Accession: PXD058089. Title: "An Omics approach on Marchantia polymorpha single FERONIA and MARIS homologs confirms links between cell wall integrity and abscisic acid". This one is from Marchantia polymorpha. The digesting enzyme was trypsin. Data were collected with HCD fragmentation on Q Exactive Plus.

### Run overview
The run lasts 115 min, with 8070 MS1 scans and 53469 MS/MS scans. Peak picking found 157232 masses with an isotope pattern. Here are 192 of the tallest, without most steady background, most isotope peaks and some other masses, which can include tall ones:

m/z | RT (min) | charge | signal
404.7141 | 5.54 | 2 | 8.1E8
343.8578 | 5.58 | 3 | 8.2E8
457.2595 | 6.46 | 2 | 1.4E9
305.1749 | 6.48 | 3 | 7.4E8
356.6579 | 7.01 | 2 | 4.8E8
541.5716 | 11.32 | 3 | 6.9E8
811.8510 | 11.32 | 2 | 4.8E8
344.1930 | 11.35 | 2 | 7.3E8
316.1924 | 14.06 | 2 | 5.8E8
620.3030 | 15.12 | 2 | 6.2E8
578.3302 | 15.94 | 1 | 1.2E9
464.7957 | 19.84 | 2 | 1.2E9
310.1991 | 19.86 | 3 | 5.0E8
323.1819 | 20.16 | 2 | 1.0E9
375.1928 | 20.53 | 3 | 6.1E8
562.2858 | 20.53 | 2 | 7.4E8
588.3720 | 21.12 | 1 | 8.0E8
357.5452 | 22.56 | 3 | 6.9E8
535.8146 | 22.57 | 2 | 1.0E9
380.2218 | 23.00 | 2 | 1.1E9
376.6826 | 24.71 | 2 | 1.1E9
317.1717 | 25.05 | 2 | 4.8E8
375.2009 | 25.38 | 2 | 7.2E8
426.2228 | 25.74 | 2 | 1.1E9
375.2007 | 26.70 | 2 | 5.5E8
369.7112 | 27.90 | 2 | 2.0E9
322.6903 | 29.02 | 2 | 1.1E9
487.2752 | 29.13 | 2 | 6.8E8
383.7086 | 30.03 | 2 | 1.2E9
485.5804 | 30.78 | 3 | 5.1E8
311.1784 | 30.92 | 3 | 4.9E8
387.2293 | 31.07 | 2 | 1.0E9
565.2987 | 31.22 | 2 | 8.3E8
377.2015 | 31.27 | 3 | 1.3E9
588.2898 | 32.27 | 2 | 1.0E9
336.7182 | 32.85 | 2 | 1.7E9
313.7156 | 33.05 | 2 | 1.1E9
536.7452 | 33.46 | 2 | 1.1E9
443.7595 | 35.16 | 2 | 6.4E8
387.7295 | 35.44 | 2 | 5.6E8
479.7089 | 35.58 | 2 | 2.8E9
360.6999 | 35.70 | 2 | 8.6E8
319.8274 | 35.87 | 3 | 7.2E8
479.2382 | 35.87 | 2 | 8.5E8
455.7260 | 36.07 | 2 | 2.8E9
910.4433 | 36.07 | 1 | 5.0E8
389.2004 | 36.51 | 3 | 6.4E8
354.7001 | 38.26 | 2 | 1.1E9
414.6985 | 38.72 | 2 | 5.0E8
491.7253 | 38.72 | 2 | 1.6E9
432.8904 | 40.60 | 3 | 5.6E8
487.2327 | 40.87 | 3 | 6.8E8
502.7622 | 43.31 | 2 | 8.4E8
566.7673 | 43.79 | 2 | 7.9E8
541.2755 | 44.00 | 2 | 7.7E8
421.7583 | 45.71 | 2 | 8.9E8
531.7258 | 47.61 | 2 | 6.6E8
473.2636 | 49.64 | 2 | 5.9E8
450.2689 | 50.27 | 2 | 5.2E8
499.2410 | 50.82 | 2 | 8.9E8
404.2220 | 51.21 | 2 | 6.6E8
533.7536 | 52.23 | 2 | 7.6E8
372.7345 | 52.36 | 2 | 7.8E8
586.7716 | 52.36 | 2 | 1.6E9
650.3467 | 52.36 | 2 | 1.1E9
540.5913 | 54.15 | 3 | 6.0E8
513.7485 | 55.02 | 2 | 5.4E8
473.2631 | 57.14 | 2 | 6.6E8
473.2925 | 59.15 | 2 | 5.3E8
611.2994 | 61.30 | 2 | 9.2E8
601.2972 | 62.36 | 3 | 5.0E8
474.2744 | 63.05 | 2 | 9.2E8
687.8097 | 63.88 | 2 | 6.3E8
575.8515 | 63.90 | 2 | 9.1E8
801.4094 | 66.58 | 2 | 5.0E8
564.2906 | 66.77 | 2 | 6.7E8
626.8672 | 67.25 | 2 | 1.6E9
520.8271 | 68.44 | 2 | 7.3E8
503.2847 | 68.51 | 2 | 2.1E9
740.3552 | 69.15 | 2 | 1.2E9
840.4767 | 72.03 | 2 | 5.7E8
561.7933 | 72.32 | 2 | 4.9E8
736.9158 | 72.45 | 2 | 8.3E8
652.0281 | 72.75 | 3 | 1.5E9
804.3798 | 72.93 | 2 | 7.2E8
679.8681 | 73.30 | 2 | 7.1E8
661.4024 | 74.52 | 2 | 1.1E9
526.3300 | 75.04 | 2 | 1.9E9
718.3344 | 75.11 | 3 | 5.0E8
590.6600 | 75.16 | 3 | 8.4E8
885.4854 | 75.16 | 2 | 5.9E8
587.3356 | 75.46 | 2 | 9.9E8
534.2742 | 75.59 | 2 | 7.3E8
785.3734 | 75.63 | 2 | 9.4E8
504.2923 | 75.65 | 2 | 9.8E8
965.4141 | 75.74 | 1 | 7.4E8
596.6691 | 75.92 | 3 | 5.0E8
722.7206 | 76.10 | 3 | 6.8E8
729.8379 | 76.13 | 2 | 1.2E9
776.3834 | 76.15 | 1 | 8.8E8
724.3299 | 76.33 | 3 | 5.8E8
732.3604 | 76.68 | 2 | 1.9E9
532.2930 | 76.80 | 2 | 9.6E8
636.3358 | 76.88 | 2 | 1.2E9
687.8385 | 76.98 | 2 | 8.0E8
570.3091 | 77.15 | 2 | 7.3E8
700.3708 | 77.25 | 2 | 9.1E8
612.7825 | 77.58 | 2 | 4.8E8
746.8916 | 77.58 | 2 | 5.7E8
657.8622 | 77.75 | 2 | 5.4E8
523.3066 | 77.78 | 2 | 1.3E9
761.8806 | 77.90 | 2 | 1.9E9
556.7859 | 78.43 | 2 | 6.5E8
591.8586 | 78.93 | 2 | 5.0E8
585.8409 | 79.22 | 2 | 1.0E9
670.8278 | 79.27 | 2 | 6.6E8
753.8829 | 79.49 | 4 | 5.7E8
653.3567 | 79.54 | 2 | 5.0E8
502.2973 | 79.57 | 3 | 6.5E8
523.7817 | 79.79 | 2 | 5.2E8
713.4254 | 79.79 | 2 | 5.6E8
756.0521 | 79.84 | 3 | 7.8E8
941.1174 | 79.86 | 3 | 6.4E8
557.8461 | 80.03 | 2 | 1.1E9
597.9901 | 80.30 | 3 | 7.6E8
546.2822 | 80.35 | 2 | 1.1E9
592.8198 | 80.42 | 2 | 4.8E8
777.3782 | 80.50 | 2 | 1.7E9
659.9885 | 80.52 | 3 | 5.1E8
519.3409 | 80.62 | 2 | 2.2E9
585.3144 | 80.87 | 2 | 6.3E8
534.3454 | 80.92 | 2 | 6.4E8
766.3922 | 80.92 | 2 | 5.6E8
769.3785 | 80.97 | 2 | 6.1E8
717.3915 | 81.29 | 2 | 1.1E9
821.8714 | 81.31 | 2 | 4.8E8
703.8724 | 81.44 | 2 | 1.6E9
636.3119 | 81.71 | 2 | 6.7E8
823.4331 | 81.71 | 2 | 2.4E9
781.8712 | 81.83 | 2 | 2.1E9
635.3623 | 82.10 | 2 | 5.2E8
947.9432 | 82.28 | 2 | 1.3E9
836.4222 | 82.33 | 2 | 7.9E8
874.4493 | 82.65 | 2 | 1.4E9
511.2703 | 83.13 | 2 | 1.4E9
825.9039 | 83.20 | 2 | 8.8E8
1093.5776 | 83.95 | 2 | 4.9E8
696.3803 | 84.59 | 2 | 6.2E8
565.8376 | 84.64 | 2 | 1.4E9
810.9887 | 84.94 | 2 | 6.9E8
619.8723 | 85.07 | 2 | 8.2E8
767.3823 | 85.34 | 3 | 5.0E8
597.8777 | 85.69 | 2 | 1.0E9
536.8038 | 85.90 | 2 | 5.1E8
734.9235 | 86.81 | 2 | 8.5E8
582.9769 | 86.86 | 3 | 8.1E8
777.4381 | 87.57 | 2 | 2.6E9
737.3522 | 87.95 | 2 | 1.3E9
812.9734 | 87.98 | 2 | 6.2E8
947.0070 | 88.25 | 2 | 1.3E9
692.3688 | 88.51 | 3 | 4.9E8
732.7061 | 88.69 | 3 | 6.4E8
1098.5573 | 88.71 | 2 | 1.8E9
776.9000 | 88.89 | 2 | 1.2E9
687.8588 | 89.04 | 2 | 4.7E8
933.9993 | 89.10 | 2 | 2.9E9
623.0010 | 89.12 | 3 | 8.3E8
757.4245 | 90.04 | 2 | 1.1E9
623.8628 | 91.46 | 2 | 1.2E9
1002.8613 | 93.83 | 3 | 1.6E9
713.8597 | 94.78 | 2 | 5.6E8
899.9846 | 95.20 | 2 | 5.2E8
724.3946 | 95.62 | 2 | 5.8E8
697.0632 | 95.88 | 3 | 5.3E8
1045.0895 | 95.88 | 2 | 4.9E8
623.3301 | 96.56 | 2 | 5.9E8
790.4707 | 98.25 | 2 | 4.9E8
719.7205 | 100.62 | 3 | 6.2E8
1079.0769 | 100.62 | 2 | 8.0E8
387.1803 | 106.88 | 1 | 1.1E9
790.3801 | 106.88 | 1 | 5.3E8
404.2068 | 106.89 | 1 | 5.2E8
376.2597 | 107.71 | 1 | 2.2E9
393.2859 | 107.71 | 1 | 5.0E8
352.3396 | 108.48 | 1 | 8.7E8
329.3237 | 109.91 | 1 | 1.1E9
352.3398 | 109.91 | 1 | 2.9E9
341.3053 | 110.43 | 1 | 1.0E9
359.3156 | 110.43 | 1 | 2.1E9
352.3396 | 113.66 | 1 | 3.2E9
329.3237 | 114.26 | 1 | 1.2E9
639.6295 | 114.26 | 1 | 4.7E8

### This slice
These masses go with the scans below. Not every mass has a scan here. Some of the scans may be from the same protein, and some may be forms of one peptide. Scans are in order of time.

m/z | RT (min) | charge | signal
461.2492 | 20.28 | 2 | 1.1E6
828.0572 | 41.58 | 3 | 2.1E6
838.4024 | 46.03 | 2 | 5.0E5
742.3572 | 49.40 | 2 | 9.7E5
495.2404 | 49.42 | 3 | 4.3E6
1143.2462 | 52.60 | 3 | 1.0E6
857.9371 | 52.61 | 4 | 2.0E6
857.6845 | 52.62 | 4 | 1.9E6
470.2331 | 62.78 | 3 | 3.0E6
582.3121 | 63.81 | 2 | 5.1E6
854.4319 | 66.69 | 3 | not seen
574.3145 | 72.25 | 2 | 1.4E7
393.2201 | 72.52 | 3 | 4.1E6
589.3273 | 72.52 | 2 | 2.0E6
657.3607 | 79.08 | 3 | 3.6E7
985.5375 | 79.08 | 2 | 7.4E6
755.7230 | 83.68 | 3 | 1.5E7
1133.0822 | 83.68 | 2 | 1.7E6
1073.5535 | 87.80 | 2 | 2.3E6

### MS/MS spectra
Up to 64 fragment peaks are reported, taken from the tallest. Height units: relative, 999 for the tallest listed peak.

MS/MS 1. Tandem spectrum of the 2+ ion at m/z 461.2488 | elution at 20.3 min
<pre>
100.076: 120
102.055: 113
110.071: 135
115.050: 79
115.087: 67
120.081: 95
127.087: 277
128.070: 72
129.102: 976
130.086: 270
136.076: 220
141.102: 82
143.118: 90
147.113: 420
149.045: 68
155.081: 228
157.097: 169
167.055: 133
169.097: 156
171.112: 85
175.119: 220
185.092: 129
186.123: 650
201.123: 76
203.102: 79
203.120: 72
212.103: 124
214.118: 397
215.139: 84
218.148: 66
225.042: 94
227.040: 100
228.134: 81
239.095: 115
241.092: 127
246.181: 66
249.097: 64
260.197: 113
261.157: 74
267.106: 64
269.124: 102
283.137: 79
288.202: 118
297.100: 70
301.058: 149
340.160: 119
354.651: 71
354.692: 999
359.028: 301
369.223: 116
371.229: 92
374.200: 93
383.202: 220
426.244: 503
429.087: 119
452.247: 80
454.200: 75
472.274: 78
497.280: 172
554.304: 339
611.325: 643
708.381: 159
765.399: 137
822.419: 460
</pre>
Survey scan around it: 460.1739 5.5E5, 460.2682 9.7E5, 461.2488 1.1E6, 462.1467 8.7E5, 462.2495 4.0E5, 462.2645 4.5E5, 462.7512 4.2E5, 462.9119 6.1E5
Peak annotations:
- 175.119: y1+
- 369.223: y3+
- 426.244: y4+
- 497.280: y5+
- 554.304: y6+
- 611.325: y7+
- 708.381: y8+
- 354.692: y8++
- 765.399: y9+
- 383.202: y9++
- 822.419: y10+
- 157.097: b2+
- 214.118: b3+
- 129.102: a2+
- 186.123: a3+
- 452.247: precursor-H2O++
- 115.050: internal GG
- 127.087: internal GP-CO
- 155.081: internal GP
- 212.103: internal GGP
- 269.124: internal GGPG
- 283.137: internal PGGA
- 340.160: internal PGGAG
Best match: VGGPGGAGPPR (very high, 99%)
From: Translation initiation factor IF-3 (AXG93_3857s1270, A0A176W3B0)

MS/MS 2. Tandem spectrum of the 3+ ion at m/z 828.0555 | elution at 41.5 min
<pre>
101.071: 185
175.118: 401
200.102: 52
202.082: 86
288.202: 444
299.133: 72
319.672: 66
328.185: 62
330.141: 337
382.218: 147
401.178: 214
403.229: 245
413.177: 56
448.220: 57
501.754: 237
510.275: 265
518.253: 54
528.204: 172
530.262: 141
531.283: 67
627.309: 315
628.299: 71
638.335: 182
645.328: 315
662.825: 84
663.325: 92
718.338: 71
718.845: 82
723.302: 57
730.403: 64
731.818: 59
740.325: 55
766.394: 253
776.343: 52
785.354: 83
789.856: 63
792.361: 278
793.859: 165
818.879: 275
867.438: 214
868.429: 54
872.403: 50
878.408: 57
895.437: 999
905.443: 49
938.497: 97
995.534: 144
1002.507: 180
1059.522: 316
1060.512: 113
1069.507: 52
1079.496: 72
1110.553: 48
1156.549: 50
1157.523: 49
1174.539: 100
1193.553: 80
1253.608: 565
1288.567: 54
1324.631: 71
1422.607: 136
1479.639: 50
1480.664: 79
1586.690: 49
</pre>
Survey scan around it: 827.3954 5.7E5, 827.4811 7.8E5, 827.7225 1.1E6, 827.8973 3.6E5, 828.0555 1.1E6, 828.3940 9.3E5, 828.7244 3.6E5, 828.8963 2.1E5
Peak annotations:
- 175.118: y1+
- 288.202: y2+
- 403.229: y3+
- 531.283: y4+
- 645.328: y5+
- 792.361: y6+
- 905.443: y7+
- 1002.507: y8+
- 501.754: y8++
- 1059.522: y9+
- 530.262: y9++
- 1174.539: y10+
- 1288.567: y11+
- 1586.690: y14+
- 793.859: y14++
- 382.218: b4+
- 510.275: b5+
- 638.335: b6+
- 319.672: b6++
- 766.394: b7+
- 895.437: b8+
- 448.220: b8++
- 1193.553: b11+
- 1422.607: b13+
- 1479.639: b14+
- 740.325: b14++
- 627.309: y5-H2O+
- 628.299: y5-NH3+
- 938.497: y8-CH4SO+
- 1110.553: y10-CH4SO+
- 1156.549: y10-H2O+
- 1157.523: y10-NH3+
- 785.354: y14-NH3++
- 878.408: b8-NH3+
- 731.818: b14-NH3++
- 867.438: a8+
- 200.102: internal AQ
- 202.082: internal SN
- 299.133: internal PSN
- 413.177: internal PSNN
- 528.204: internal PSNND
- 101.071: imm. Q
Best match: RGPAQQQEPSNNDGPLM[+15.9949]NQDIR via the M+1 peak (very high, 99%)
From: Translation initiation factor IF-3 (AXG93_3857s1270, A0A176W3B0)

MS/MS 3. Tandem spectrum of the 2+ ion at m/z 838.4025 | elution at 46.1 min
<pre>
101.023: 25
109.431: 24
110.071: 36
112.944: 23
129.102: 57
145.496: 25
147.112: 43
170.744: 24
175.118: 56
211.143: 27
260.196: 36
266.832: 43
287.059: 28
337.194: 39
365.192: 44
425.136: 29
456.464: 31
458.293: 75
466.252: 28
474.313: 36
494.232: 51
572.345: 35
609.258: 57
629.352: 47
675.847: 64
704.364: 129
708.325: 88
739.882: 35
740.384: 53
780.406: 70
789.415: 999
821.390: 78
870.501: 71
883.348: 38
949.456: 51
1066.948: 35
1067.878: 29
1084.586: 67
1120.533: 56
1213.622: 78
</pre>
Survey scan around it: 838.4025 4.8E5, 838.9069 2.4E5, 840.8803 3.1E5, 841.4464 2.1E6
Peak annotations: nothing assigned
Best match: not identified

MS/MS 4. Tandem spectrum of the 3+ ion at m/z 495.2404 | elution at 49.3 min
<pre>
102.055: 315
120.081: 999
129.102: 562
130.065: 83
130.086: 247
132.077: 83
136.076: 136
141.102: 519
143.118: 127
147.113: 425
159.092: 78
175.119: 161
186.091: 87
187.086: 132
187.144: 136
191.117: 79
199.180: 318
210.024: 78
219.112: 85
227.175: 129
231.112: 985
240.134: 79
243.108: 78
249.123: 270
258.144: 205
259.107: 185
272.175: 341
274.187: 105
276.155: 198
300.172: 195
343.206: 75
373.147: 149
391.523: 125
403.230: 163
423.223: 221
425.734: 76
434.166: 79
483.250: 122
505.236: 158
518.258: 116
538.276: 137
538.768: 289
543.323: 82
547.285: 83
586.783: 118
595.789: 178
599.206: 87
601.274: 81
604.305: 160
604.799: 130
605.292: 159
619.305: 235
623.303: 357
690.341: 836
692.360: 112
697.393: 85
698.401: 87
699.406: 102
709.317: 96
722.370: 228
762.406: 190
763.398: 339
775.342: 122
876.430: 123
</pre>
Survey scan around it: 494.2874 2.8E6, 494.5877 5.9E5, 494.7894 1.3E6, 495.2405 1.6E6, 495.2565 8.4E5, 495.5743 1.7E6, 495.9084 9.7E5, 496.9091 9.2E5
Peak annotations:
- 147.113: y1+
- 276.155: y2+
- 423.223: y3+
- 623.303: y5+
- 722.370: y6+
- 425.734: y7++
- 483.250: y8++
- 604.305: y10++
- 129.102: y1-H2O+
- 130.086: y1-NH3+
- 258.144: y2-H2O+
- 605.292: y5-H2O+
- 538.276: y9-H2O++
- 538.768: y9-NH3++
- 259.107: b2-H2O+
- 373.147: b3-H2O+
- 102.055: a1+
- 249.123: a2+
- 120.081: imm. F
Best match: EFNQDKVEAFEK (very high, 99%)
From: Mediator complex subunit 15 KIX domain-containing protein (AXG93_3556s1100, A0A176WHP2)

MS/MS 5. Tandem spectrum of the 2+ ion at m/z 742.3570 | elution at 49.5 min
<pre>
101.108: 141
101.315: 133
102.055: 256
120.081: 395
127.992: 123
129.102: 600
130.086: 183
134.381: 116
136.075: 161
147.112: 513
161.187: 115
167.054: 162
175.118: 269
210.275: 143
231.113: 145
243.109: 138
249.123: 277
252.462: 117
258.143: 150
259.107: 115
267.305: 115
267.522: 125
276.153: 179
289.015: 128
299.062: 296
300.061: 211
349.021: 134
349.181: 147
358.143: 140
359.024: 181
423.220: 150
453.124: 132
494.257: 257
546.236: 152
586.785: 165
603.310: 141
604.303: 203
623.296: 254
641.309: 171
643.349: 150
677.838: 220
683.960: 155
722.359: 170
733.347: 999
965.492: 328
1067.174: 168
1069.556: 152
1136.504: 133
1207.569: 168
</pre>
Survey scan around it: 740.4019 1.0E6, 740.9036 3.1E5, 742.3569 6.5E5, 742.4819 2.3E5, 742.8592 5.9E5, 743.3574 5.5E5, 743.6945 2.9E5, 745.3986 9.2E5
The same neutral mass as scan 4, in a different charge state and at about the same time. Shared peaks include scan 4's y1+, y2+, y3+, y5+, y6+ and y10++.
Peak annotations:
- 147.112: y1+
- 276.153: y2+
- 423.220: y3+
- 494.257: y4+
- 623.296: y5+
- 722.359: y6+
- 965.492: y8+
- 1207.569: y10+
- 604.303: y10++
- 677.838: y11++
- 129.102: y1-H2O+
- 130.086: y1-NH3+
- 258.143: y2-H2O+
- 259.107: b2-H2O+
- 102.055: a1+
- 249.123: a2+
- 733.347: precursor-H2O++
- 243.109: internal NQ
- 101.108: imm. K
- 120.081: imm. F
Best match: EFNQDKVEAFEK (very high, 99%)
From: Mediator complex subunit 15 KIX domain-containing protein (AXG93_3556s1100, A0A176WHP2)

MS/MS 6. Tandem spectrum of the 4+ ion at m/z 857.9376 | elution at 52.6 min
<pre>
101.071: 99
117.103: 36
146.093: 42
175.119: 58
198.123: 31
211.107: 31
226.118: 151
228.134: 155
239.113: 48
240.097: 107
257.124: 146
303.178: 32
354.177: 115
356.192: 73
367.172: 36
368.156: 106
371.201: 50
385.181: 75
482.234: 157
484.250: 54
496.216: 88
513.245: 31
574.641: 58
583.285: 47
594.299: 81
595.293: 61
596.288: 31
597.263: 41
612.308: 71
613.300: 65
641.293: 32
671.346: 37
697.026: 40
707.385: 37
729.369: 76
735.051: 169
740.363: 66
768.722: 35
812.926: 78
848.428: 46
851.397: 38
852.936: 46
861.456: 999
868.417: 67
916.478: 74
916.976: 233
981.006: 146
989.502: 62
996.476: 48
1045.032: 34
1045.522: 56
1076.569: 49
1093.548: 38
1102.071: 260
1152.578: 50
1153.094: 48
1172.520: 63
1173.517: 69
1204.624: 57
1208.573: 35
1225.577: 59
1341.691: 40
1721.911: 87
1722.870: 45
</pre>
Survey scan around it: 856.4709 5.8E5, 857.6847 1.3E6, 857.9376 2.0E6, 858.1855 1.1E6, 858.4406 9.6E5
Peak annotations:
- 175.119: y1+
- 303.178: y2+
- 594.299: y4+
- 707.385: y5+
- 1076.569: y8+
- 1204.624: y9+
- 1341.691: y10+
- 671.346: y10++
- 812.926: y13++
- 1721.911: y14+
- 861.456: y14++
- 574.641: y14+++
- 989.502: y16++
- 1102.071: y18++
- 735.051: y18+++
- 1152.578: y19++
- 768.722: y19+++
- 228.134: b2+
- 356.192: b3+
- 484.250: b4+
- 612.308: b5+
- 740.363: b6+
- 868.417: b7+
- 996.476: b8+
- 1225.577: b10+
- 852.936: y14-NH3++
- 916.478: y15-H2O++
- 916.976: y15-NH3++
- 981.006: y16-NH3++
- 1045.032: y17-NH3++
- 1093.548: y18-NH3++
- 211.107: b2-NH3+
- 595.293: b5-NH3+
- 851.397: b7-NH3+
- 1208.573: b10-NH3+
- 198.123: internal PQ-CO
- 226.118: internal PQ
- 257.124: internal QQ
- 354.177: internal PQQ
- 385.181: internal QQQ
- 482.234: internal PQQQ
- 101.071: imm. Q
Best match: VQQQQQQQQTPQQQPPSVHQQQLIYQQR via the M+1 peak (very high, 99%)
From: Mediator complex subunit 15 KIX domain-containing protein (AXG93_3556s1100, A0A176WHP2)

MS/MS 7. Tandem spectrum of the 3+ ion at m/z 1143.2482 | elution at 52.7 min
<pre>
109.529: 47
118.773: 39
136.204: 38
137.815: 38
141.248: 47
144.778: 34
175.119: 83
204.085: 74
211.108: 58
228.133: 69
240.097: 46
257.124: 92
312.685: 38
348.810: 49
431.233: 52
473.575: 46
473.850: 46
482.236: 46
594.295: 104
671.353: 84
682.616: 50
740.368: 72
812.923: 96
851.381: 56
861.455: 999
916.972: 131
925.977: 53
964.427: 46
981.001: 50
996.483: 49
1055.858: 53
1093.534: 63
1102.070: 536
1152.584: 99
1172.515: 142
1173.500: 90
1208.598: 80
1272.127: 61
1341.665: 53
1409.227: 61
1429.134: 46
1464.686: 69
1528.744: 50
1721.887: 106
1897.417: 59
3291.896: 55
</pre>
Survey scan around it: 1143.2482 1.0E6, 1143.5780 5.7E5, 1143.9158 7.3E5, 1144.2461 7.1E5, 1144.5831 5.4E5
Peak annotations:
- 175.119: y1+
- 431.233: y3+
- 594.295: y4+
- 671.353: y10++
- 812.923: y13++
- 1721.887: y14+
- 861.455: y14++
- 1102.070: y18++
- 1152.584: y19++
- 228.133: b2+
- 740.368: b6+
- 996.483: b8+
- 916.972: y15-NH3++
- 981.001: y16-NH3++
- 1272.127: y21-NH3++
- 211.108: b2-NH3+
- 257.124: internal QQ
- 482.236: internal PQQQ
Best match: VQQQQQQQQTPQQQPPSVHQQQLIYQQR (high, 90%)
From: Mediator complex subunit 15 KIX domain-containing protein (AXG93_3556s1100, A0A176WHP2)

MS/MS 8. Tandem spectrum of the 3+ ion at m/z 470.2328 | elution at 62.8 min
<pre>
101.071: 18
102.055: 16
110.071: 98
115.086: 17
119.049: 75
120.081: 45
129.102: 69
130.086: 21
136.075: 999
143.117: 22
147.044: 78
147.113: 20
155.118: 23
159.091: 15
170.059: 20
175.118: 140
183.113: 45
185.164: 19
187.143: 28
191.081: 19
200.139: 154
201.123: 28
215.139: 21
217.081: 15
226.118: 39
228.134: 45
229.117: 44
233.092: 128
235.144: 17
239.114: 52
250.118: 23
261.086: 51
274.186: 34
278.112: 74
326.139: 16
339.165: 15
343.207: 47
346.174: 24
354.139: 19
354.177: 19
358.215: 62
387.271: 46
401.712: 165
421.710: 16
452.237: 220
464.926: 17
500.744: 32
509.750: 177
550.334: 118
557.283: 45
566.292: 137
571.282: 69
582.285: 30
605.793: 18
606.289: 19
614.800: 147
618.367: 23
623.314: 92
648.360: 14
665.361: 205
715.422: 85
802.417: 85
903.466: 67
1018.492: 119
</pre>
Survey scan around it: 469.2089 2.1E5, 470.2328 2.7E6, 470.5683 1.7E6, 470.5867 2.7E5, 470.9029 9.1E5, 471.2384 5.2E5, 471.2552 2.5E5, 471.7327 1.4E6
Peak annotations:
- 175.118: y1+
- 274.186: y2+
- 387.271: y3+
- 550.334: y4+
- 665.361: y5+
- 802.417: y6+
- 401.712: y6++
- 903.466: y7+
- 452.237: y7++
- 1018.492: y8+
- 509.750: y8++
- 566.292: y9++
- 623.314: y10++
- 278.112: b2+
- 500.744: y8-H2O++
- 557.283: y9-H2O++
- 614.800: y10-NH3++
- 261.086: b2-NH3+
- 250.118: a2+
- 200.139: internal NI-CO
- 201.123: internal ID-CO
- 217.081: internal DT
- 228.134: internal NI
- 229.117: internal ID
- 239.114: internal TH
- 354.139: internal DTH
- 110.071: imm. H
- 136.075: imm. Y
Best match: YNIDTHDYLVR (very high, 99%)
From: Translation initiation factor IF-3 (AXG93_3857s1270, A0A176W3B0)

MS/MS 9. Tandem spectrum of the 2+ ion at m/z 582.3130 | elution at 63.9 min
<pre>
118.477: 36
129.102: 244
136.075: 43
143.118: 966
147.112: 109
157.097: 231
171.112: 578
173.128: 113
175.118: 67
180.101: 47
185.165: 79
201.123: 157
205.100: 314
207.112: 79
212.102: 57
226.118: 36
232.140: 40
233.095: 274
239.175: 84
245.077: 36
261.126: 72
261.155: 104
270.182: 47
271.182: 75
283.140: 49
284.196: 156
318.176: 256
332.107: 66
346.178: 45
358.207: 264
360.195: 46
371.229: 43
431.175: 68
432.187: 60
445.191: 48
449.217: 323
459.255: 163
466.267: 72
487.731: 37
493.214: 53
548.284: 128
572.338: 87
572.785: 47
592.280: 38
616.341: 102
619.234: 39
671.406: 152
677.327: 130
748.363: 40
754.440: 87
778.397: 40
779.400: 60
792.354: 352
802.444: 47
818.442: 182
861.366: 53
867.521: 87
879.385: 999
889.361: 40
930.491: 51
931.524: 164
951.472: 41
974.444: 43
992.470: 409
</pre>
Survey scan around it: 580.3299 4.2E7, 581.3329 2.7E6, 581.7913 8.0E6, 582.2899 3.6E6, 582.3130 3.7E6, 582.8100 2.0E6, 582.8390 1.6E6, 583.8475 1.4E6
Peak annotations:
- 147.112: y1+
- 261.155: y2+
- 358.207: y3+
- 459.255: y4+
- 572.338: y5+
- 671.406: y6+
- 818.442: y7+
- 931.524: y8+
- 466.267: y8++
- 233.095: b2+
- 346.178: b3+
- 493.214: b4+
- 592.280: b5+
- 129.102: y1-H2O+
- 754.440: y7-CH4SO+
- 867.521: y8-CH4SO+
- 205.100: a2+
- 360.195: internal IM[+15.9949]V
Best match: TMIM[+15.9949]VLTPNK (very high, 99%)
From: Translation initiation factor IF-3 (AXG93_3857s1270, A0A176W3B0)
Apparently also in the isolation window: GLLSDEVMGNK, charge 2, m/z 581.79; its peaks: b2+ 171.112, b3+ 284.196, y3+ 318.176, b4+ 371.229, y4+ 449.217, y5+ 548.284, y6+ 677.327, y7+ 792.354, y8+ 879.385, y9+ 992.470

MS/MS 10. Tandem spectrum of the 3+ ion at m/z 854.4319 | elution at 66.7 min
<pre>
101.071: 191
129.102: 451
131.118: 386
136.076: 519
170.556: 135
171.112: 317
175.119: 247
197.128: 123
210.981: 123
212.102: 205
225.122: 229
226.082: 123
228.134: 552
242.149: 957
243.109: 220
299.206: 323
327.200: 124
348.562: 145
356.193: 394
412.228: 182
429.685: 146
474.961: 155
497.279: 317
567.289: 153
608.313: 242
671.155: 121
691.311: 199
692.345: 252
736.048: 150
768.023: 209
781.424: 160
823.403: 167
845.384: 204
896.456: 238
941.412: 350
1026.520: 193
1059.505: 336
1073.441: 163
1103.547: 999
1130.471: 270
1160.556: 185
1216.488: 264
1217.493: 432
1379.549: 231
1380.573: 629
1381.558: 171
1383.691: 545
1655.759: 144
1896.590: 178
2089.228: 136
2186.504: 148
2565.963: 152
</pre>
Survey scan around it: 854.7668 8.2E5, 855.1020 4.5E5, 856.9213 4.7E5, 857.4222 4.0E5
Peak annotations:
- 412.228: y3+
- 781.424: y6+
- 896.456: y7+
- 1059.505: y8+
- 1383.691: y11+
- 692.345: y11++
- 1026.520: y17++
- 1103.547: y19++
- 1160.556: y20++
- 242.149: b2+
- 356.193: b3+
- 567.289: b6+
- 129.102: y1-H2O+
- 225.122: b2-NH3+
- 212.102: internal PGG
- 228.134: internal GGL
- 101.071: imm. Q
- 136.076: imm. Y
Best match: LQNPGGLNQQQPNLYDLQQHQK (high, 90%)
From: Mediator complex subunit 15 KIX domain-containing protein (AXG93_3556s1100, A0A176WHP2)

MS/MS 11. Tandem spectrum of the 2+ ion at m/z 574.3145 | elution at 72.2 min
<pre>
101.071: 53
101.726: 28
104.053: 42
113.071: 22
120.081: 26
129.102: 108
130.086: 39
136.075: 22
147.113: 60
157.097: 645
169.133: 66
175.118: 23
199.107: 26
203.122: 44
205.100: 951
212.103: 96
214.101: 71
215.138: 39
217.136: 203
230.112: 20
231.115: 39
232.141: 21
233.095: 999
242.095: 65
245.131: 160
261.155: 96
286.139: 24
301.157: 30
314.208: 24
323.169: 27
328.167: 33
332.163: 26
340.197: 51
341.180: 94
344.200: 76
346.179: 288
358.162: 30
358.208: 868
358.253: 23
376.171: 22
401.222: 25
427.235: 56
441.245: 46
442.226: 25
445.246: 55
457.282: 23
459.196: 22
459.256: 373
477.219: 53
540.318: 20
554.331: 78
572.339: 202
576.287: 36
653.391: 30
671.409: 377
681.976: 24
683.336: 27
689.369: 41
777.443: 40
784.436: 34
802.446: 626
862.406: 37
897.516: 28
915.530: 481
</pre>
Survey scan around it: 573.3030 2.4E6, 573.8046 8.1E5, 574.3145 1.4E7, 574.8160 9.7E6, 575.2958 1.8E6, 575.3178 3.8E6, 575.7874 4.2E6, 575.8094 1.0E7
Against scan 9, the neutral mass is about 16.00 Da lighter. Shared peaks include scan 9's b2+, b3+, y1+, y2+, y3+, y4+, y5+ and y6+. Shifted by that mass: scan 9's b4+ to 477.219, b5+ to 576.287, y7+ to 802.446, y8+ to 915.530.
Peak annotations:
- 147.113: y1+
- 261.155: y2+
- 358.208: y3+
- 459.256: y4+
- 572.339: y5+
- 671.409: y6+
- 802.446: y7+
- 915.530: y8+
- 233.095: b2+
- 346.179: b3+
- 477.219: b4+
- 576.287: b5+
- 689.369: b6+
- 129.102: y1-H2O+
- 130.086: y1-NH3+
- 340.197: y3-H2O+
- 341.180: y3-NH3+
- 441.245: y4-H2O+
- 442.226: y4-NH3+
- 554.331: y5-H2O+
- 653.391: y6-H2O+
- 784.436: y7-H2O+
- 897.516: y8-H2O+
- 328.167: b3-H2O+
- 205.100: a2+
- 199.107: internal TP
- 203.122: internal MV-CO
- 212.103: internal PN
- 215.138: internal LT
- 217.136: internal MI-CO
- 231.115: internal MV
- 245.131: internal MI
- 314.208: internal VLT
- 344.200: internal IMV
- 376.171: internal MIM
- 445.246: internal MVLT
- 457.282: internal IMVL
- 104.053: imm. M
Best match: TMIMVLTPNK (very high, 99%)
From: Translation initiation factor IF-3 (AXG93_3857s1270, A0A176W3B0)

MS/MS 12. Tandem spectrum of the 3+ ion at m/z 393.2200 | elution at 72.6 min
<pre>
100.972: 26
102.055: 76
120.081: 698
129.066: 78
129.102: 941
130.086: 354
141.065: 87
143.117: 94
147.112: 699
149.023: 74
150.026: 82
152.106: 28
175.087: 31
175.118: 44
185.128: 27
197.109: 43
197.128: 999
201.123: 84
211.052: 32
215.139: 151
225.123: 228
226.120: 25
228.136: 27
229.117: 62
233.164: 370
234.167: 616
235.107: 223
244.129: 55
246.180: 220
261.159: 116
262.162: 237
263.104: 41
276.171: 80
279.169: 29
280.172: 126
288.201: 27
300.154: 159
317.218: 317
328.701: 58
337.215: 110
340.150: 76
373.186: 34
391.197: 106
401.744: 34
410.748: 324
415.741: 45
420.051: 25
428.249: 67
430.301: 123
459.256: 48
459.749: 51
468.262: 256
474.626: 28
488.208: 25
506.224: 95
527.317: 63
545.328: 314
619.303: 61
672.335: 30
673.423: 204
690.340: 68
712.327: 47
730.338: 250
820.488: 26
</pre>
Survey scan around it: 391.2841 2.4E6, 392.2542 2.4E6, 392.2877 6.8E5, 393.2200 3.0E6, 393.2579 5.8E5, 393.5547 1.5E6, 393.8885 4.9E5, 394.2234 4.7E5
Peak annotations:
- 147.112: y1+
- 246.180: y2+
- 317.218: y3+
- 430.301: y4+
- 545.328: y5+
- 673.423: y6+
- 337.215: y6++
- 820.488: y7+
- 410.748: y7++
- 468.262: y8++
- 129.102: y1-H2O+
- 130.086: y1-NH3+
- 527.317: y5-H2O+
- 328.701: y6-NH3++
- 401.744: y7-H2O++
- 459.256: y8-H2O++
- 459.749: y8-NH3++
- 225.123: b2-H2O+
- 340.150: b3-H2O+
- 730.338: b6-H2O+
- 102.055: a1+
- 215.139: a2+
- 185.128: internal LA
- 201.123: internal LD-CO
- 229.117: internal LD
- 235.107: internal DF-CO
- 244.129: internal KD
- 263.104: internal DF
- 276.171: internal FK
- 300.154: internal DLA
- 391.197: internal DFK
- 428.249: internal KDLA
- 506.224: internal DFKD
- 120.081: imm. F
Best match: ELDFKDLAVK (very high, 99%)
From: Translation initiation factor IF-3 (AXG93_3857s1270, A0A176W3B0)

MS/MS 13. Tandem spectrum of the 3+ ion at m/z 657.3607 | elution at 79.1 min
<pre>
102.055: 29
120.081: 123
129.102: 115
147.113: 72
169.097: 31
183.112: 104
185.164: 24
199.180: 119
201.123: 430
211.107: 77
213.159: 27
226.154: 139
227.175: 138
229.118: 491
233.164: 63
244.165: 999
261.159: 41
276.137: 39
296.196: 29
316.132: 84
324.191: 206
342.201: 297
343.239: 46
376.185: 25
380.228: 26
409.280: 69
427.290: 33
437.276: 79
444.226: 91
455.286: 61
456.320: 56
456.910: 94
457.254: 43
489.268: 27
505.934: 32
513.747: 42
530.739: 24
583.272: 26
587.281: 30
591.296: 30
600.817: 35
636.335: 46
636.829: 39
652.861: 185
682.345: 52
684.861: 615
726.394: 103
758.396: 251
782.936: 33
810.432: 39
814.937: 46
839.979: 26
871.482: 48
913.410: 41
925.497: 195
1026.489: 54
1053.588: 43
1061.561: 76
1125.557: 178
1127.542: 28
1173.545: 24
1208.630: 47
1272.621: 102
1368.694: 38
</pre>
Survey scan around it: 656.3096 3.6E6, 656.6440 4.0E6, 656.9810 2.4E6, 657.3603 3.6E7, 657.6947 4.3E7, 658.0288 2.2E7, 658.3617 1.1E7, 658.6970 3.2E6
Peak annotations:
- 147.113: y1+
- 244.165: y2+
- 456.320: y4+
- 925.497: y8+
- 1053.588: y9+
- 600.817: y10++
- 636.335: y11++
- 684.861: y12++
- 758.396: y13++
- 814.937: y14++
- 871.482: y15++
- 229.118: b2+
- 342.201: b3+
- 455.286: b4+
- 129.102: y1-H2O+
- 226.154: y2-H2O+
- 810.432: y7-H2O+
- 652.861: y12-CH4SO++
- 726.394: y13-CH4SO++
- 782.936: y14-CH4SO++
- 211.107: b2-H2O+
- 324.191: b3-H2O+
- 437.276: b4-H2O+
- 102.055: a1+
- 201.123: a2+
- 427.290: a4+
- 169.097: internal PA
- 185.164: internal VL-CO
- 199.180: internal LL-CO
- 213.159: internal VL
- 227.175: internal LL
- 233.164: internal LF-CO
- 261.159: internal LF
- 276.137: internal M[+15.9949]K
- 316.132: internal PAM[+15.9949]
- 444.226: internal PAM[+15.9949]K
- 583.272: internal PQEDI
- 120.081: imm. F
Best match: EVLLFPAM[+15.9949]KPQEDIVPK (very high, 99%)
From: Lysine--tRNA ligase (AXG93_1862s1350, A0A176W7Y4)

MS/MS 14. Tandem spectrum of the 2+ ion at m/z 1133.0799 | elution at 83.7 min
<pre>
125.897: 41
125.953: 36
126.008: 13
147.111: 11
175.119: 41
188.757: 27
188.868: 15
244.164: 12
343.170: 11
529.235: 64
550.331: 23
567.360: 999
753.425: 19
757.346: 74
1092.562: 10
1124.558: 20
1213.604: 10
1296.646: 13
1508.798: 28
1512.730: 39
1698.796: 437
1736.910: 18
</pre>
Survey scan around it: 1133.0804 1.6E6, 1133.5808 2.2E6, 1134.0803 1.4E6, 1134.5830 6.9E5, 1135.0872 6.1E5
Peak annotations:
- 175.119: y1+
- 567.360: y5+
- 753.425: y7+
- 1296.646: y12+
- 1508.798: y14+
- 1736.910: y16+
- 343.170: b3+
- 529.235: b5+
- 757.346: b7+
- 1512.730: b14+
- 1698.796: b16+
- 550.331: y5-NH3+
- 1124.558: precursor-NH3++
Best match: ARDADLDLVMISPDADPPVVR (high, 90%)
From: Translation initiation factor IF-3 (AXG93_3857s1270, A0A176W3B0)

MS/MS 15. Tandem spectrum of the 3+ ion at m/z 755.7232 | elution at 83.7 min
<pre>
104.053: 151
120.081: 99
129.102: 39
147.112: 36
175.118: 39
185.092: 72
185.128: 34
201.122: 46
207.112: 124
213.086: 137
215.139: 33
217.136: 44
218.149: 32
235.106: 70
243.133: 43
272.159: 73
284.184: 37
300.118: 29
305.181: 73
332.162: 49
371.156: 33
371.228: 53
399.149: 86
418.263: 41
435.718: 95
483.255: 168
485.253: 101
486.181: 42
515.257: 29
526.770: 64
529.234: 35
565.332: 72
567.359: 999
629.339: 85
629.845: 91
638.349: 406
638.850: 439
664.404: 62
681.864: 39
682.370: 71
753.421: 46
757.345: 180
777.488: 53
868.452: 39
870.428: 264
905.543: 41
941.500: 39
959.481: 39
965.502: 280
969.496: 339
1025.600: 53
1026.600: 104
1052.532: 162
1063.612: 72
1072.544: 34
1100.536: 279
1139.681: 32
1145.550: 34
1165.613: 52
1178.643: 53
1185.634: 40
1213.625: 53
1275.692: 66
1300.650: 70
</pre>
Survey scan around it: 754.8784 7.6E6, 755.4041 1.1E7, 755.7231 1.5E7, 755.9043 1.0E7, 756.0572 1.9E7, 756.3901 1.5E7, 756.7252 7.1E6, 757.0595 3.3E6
Same neutral mass as scan 14, in a different charge state and at about the same time. The peaks in common include that scan's b5+, b7+, y1+, y5+ and y7+.
Peak annotations:
- 175.118: y1+
- 567.359: y5+
- 284.184: y5++
- 753.421: y7+
- 868.452: y8+
- 965.502: y9+
- 483.255: y9++
- 1052.532: y10+
- 526.770: y10++
- 1165.613: y11+
- 529.234: b5+
- 757.345: b7+
- 870.428: b8+
- 435.718: b8++
- 969.496: b9+
- 485.253: b9++
- 1100.536: b10+
- 1213.625: b11+
- 1300.650: b12+
- 941.500: a9+
- 1072.544: a10+
- 185.092: internal SP
- 201.122: internal IS
- 213.086: internal PD
- 300.118: internal SPD
- 371.156: internal SPDA
- 399.149: internal PDAD
- 104.053: imm. M
Best match: ARDADLDLVMISPDADPPVVR (very high, 99%)
From: Translation initiation factor IF-3 (AXG93_3857s1270, A0A176W3B0)
Apparently also in the isolation window: FSPDGTQLVFLSAK, charge 2, m/z 755.40; its peaks: y1+ 147.112, y2+ 218.149, b2+ 235.106, y3+ 305.181, b3+ 332.162, y4+ 418.263, y5+ 565.332, y6+ 664.404, y7+ 777.488, y8+ 905.543, y10+ 1063.612, y11+ 1178.643, y12+ 1275.692

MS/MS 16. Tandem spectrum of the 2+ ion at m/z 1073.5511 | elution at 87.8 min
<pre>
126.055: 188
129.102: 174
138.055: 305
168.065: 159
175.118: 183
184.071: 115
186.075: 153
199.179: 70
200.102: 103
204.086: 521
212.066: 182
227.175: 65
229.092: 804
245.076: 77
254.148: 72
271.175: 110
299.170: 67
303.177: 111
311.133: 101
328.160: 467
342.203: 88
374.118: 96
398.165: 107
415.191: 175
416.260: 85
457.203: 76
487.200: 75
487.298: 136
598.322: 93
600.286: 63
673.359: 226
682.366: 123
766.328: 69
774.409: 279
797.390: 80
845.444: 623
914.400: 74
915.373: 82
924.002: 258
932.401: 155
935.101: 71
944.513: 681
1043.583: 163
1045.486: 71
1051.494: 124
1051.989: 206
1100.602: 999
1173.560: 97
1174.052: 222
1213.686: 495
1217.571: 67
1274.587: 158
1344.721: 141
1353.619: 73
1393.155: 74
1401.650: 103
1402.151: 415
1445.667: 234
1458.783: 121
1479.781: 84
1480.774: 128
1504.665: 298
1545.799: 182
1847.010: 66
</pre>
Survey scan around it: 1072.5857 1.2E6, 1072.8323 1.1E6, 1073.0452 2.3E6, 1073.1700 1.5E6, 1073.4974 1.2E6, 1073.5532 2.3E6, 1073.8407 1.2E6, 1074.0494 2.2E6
Peak annotations:
- 175.118: y1+
- 303.177: y2+
- 416.260: y3+
- 487.298: y4+
- 673.359: y6+
- 774.409: y7+
- 845.444: y8+
- 944.513: y9+
- 1043.583: y10+
- 1100.602: y11+
- 1213.686: y12+
- 1344.721: y13+
- 1545.799: y15+
- 227.175: b2+
- 342.203: b3+
- 600.286: b5+
- 932.401: b8+
- 1045.486: b9+
- 915.373: b8-NH3+
- 199.179: a2+
- 245.076: internal DE
- 374.118: internal DEE
- 487.200: internal LDEE
Best match: LLDEESNMLGVVATGEALQR via the M+1 peak (very high, 99%)
From: Translation initiation factor IF-3 (AXG93_3857s1270, A0A176W3B0)

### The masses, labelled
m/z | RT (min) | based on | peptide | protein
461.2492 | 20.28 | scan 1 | VGGPGGAGPPR | Translation initiation factor IF-3 (A0A176W3B0)
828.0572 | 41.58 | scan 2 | RGPAQQQEPSNNDGPLM[+15.9949]NQDIR via the M+1 peak | Translation initiation factor IF-3 (A0A176W3B0)
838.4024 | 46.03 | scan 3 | unassigned | -
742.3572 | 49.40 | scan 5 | EFNQDKVEAFEK | Mediator complex subunit 15 KIX domain-containing protein (A0A176WHP2)
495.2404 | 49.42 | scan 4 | EFNQDKVEAFEK | Mediator complex subunit 15 KIX domain-containing protein (A0A176WHP2)
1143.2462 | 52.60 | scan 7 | VQQQQQQQQTPQQQPPSVHQQQLIYQQR | Mediator complex subunit 15 KIX domain-containing protein (A0A176WHP2)
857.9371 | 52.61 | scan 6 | VQQQQQQQQTPQQQPPSVHQQQLIYQQR via the M+1 peak | Mediator complex subunit 15 KIX domain-containing protein (A0A176WHP2)
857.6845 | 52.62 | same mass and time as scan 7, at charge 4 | VQQQQQQQQTPQQQPPSVHQQQLIYQQR | Mediator complex subunit 15 KIX domain-containing protein (A0A176WHP2)
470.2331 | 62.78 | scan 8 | YNIDTHDYLVR | Translation initiation factor IF-3 (A0A176W3B0)
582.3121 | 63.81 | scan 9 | TMIM[+15.9949]VLTPNK | Translation initiation factor IF-3 (A0A176W3B0)
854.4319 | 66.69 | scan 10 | LQNPGGLNQQQPNLYDLQQHQK | Mediator complex subunit 15 KIX domain-containing protein (A0A176WHP2)
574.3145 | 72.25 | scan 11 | TMIMVLTPNK | Translation initiation factor IF-3 (A0A176W3B0)
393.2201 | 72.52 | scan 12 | ELDFKDLAVK | Translation initiation factor IF-3 (A0A176W3B0)
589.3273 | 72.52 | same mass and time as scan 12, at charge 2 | ELDFKDLAVK | Translation initiation factor IF-3 (A0A176W3B0)
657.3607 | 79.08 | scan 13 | EVLLFPAM[+15.9949]KPQEDIVPK | Lysine--tRNA ligase (A0A176W7Y4)
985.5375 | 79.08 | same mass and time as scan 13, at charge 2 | EVLLFPAM[+15.9949]KPQEDIVPK | Lysine--tRNA ligase (A0A176W7Y4)
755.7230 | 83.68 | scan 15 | ARDADLDLVMISPDADPPVVR | Translation initiation factor IF-3 (A0A176W3B0)
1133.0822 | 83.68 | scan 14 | ARDADLDLVMISPDADPPVVR | Translation initiation factor IF-3 (A0A176W3B0)
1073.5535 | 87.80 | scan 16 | LLDEESNMLGVVATGEALQR via the M+1 peak | Translation initiation factor IF-3 (A0A176W3B0)

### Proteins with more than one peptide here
- Scans 1, 2, 8, 9, 11, 12, 14, 15 and 16: 7 peptides of Translation initiation factor IF-3 (AXG93_3857s1270, A0A176W3B0). These scans cover residues 78-88, 97-118, 124-164, 200-210, 234-243 and 268-277 of its 318 residues.
- Scans 4, 5, 6, 7 and 10: 3 peptides of Mediator complex subunit 15 KIX domain-containing protein (AXG93_3556s1100, A0A176WHP2). These scans cover residues 204-231, 422-443 and 546-557 of its 1385 residues.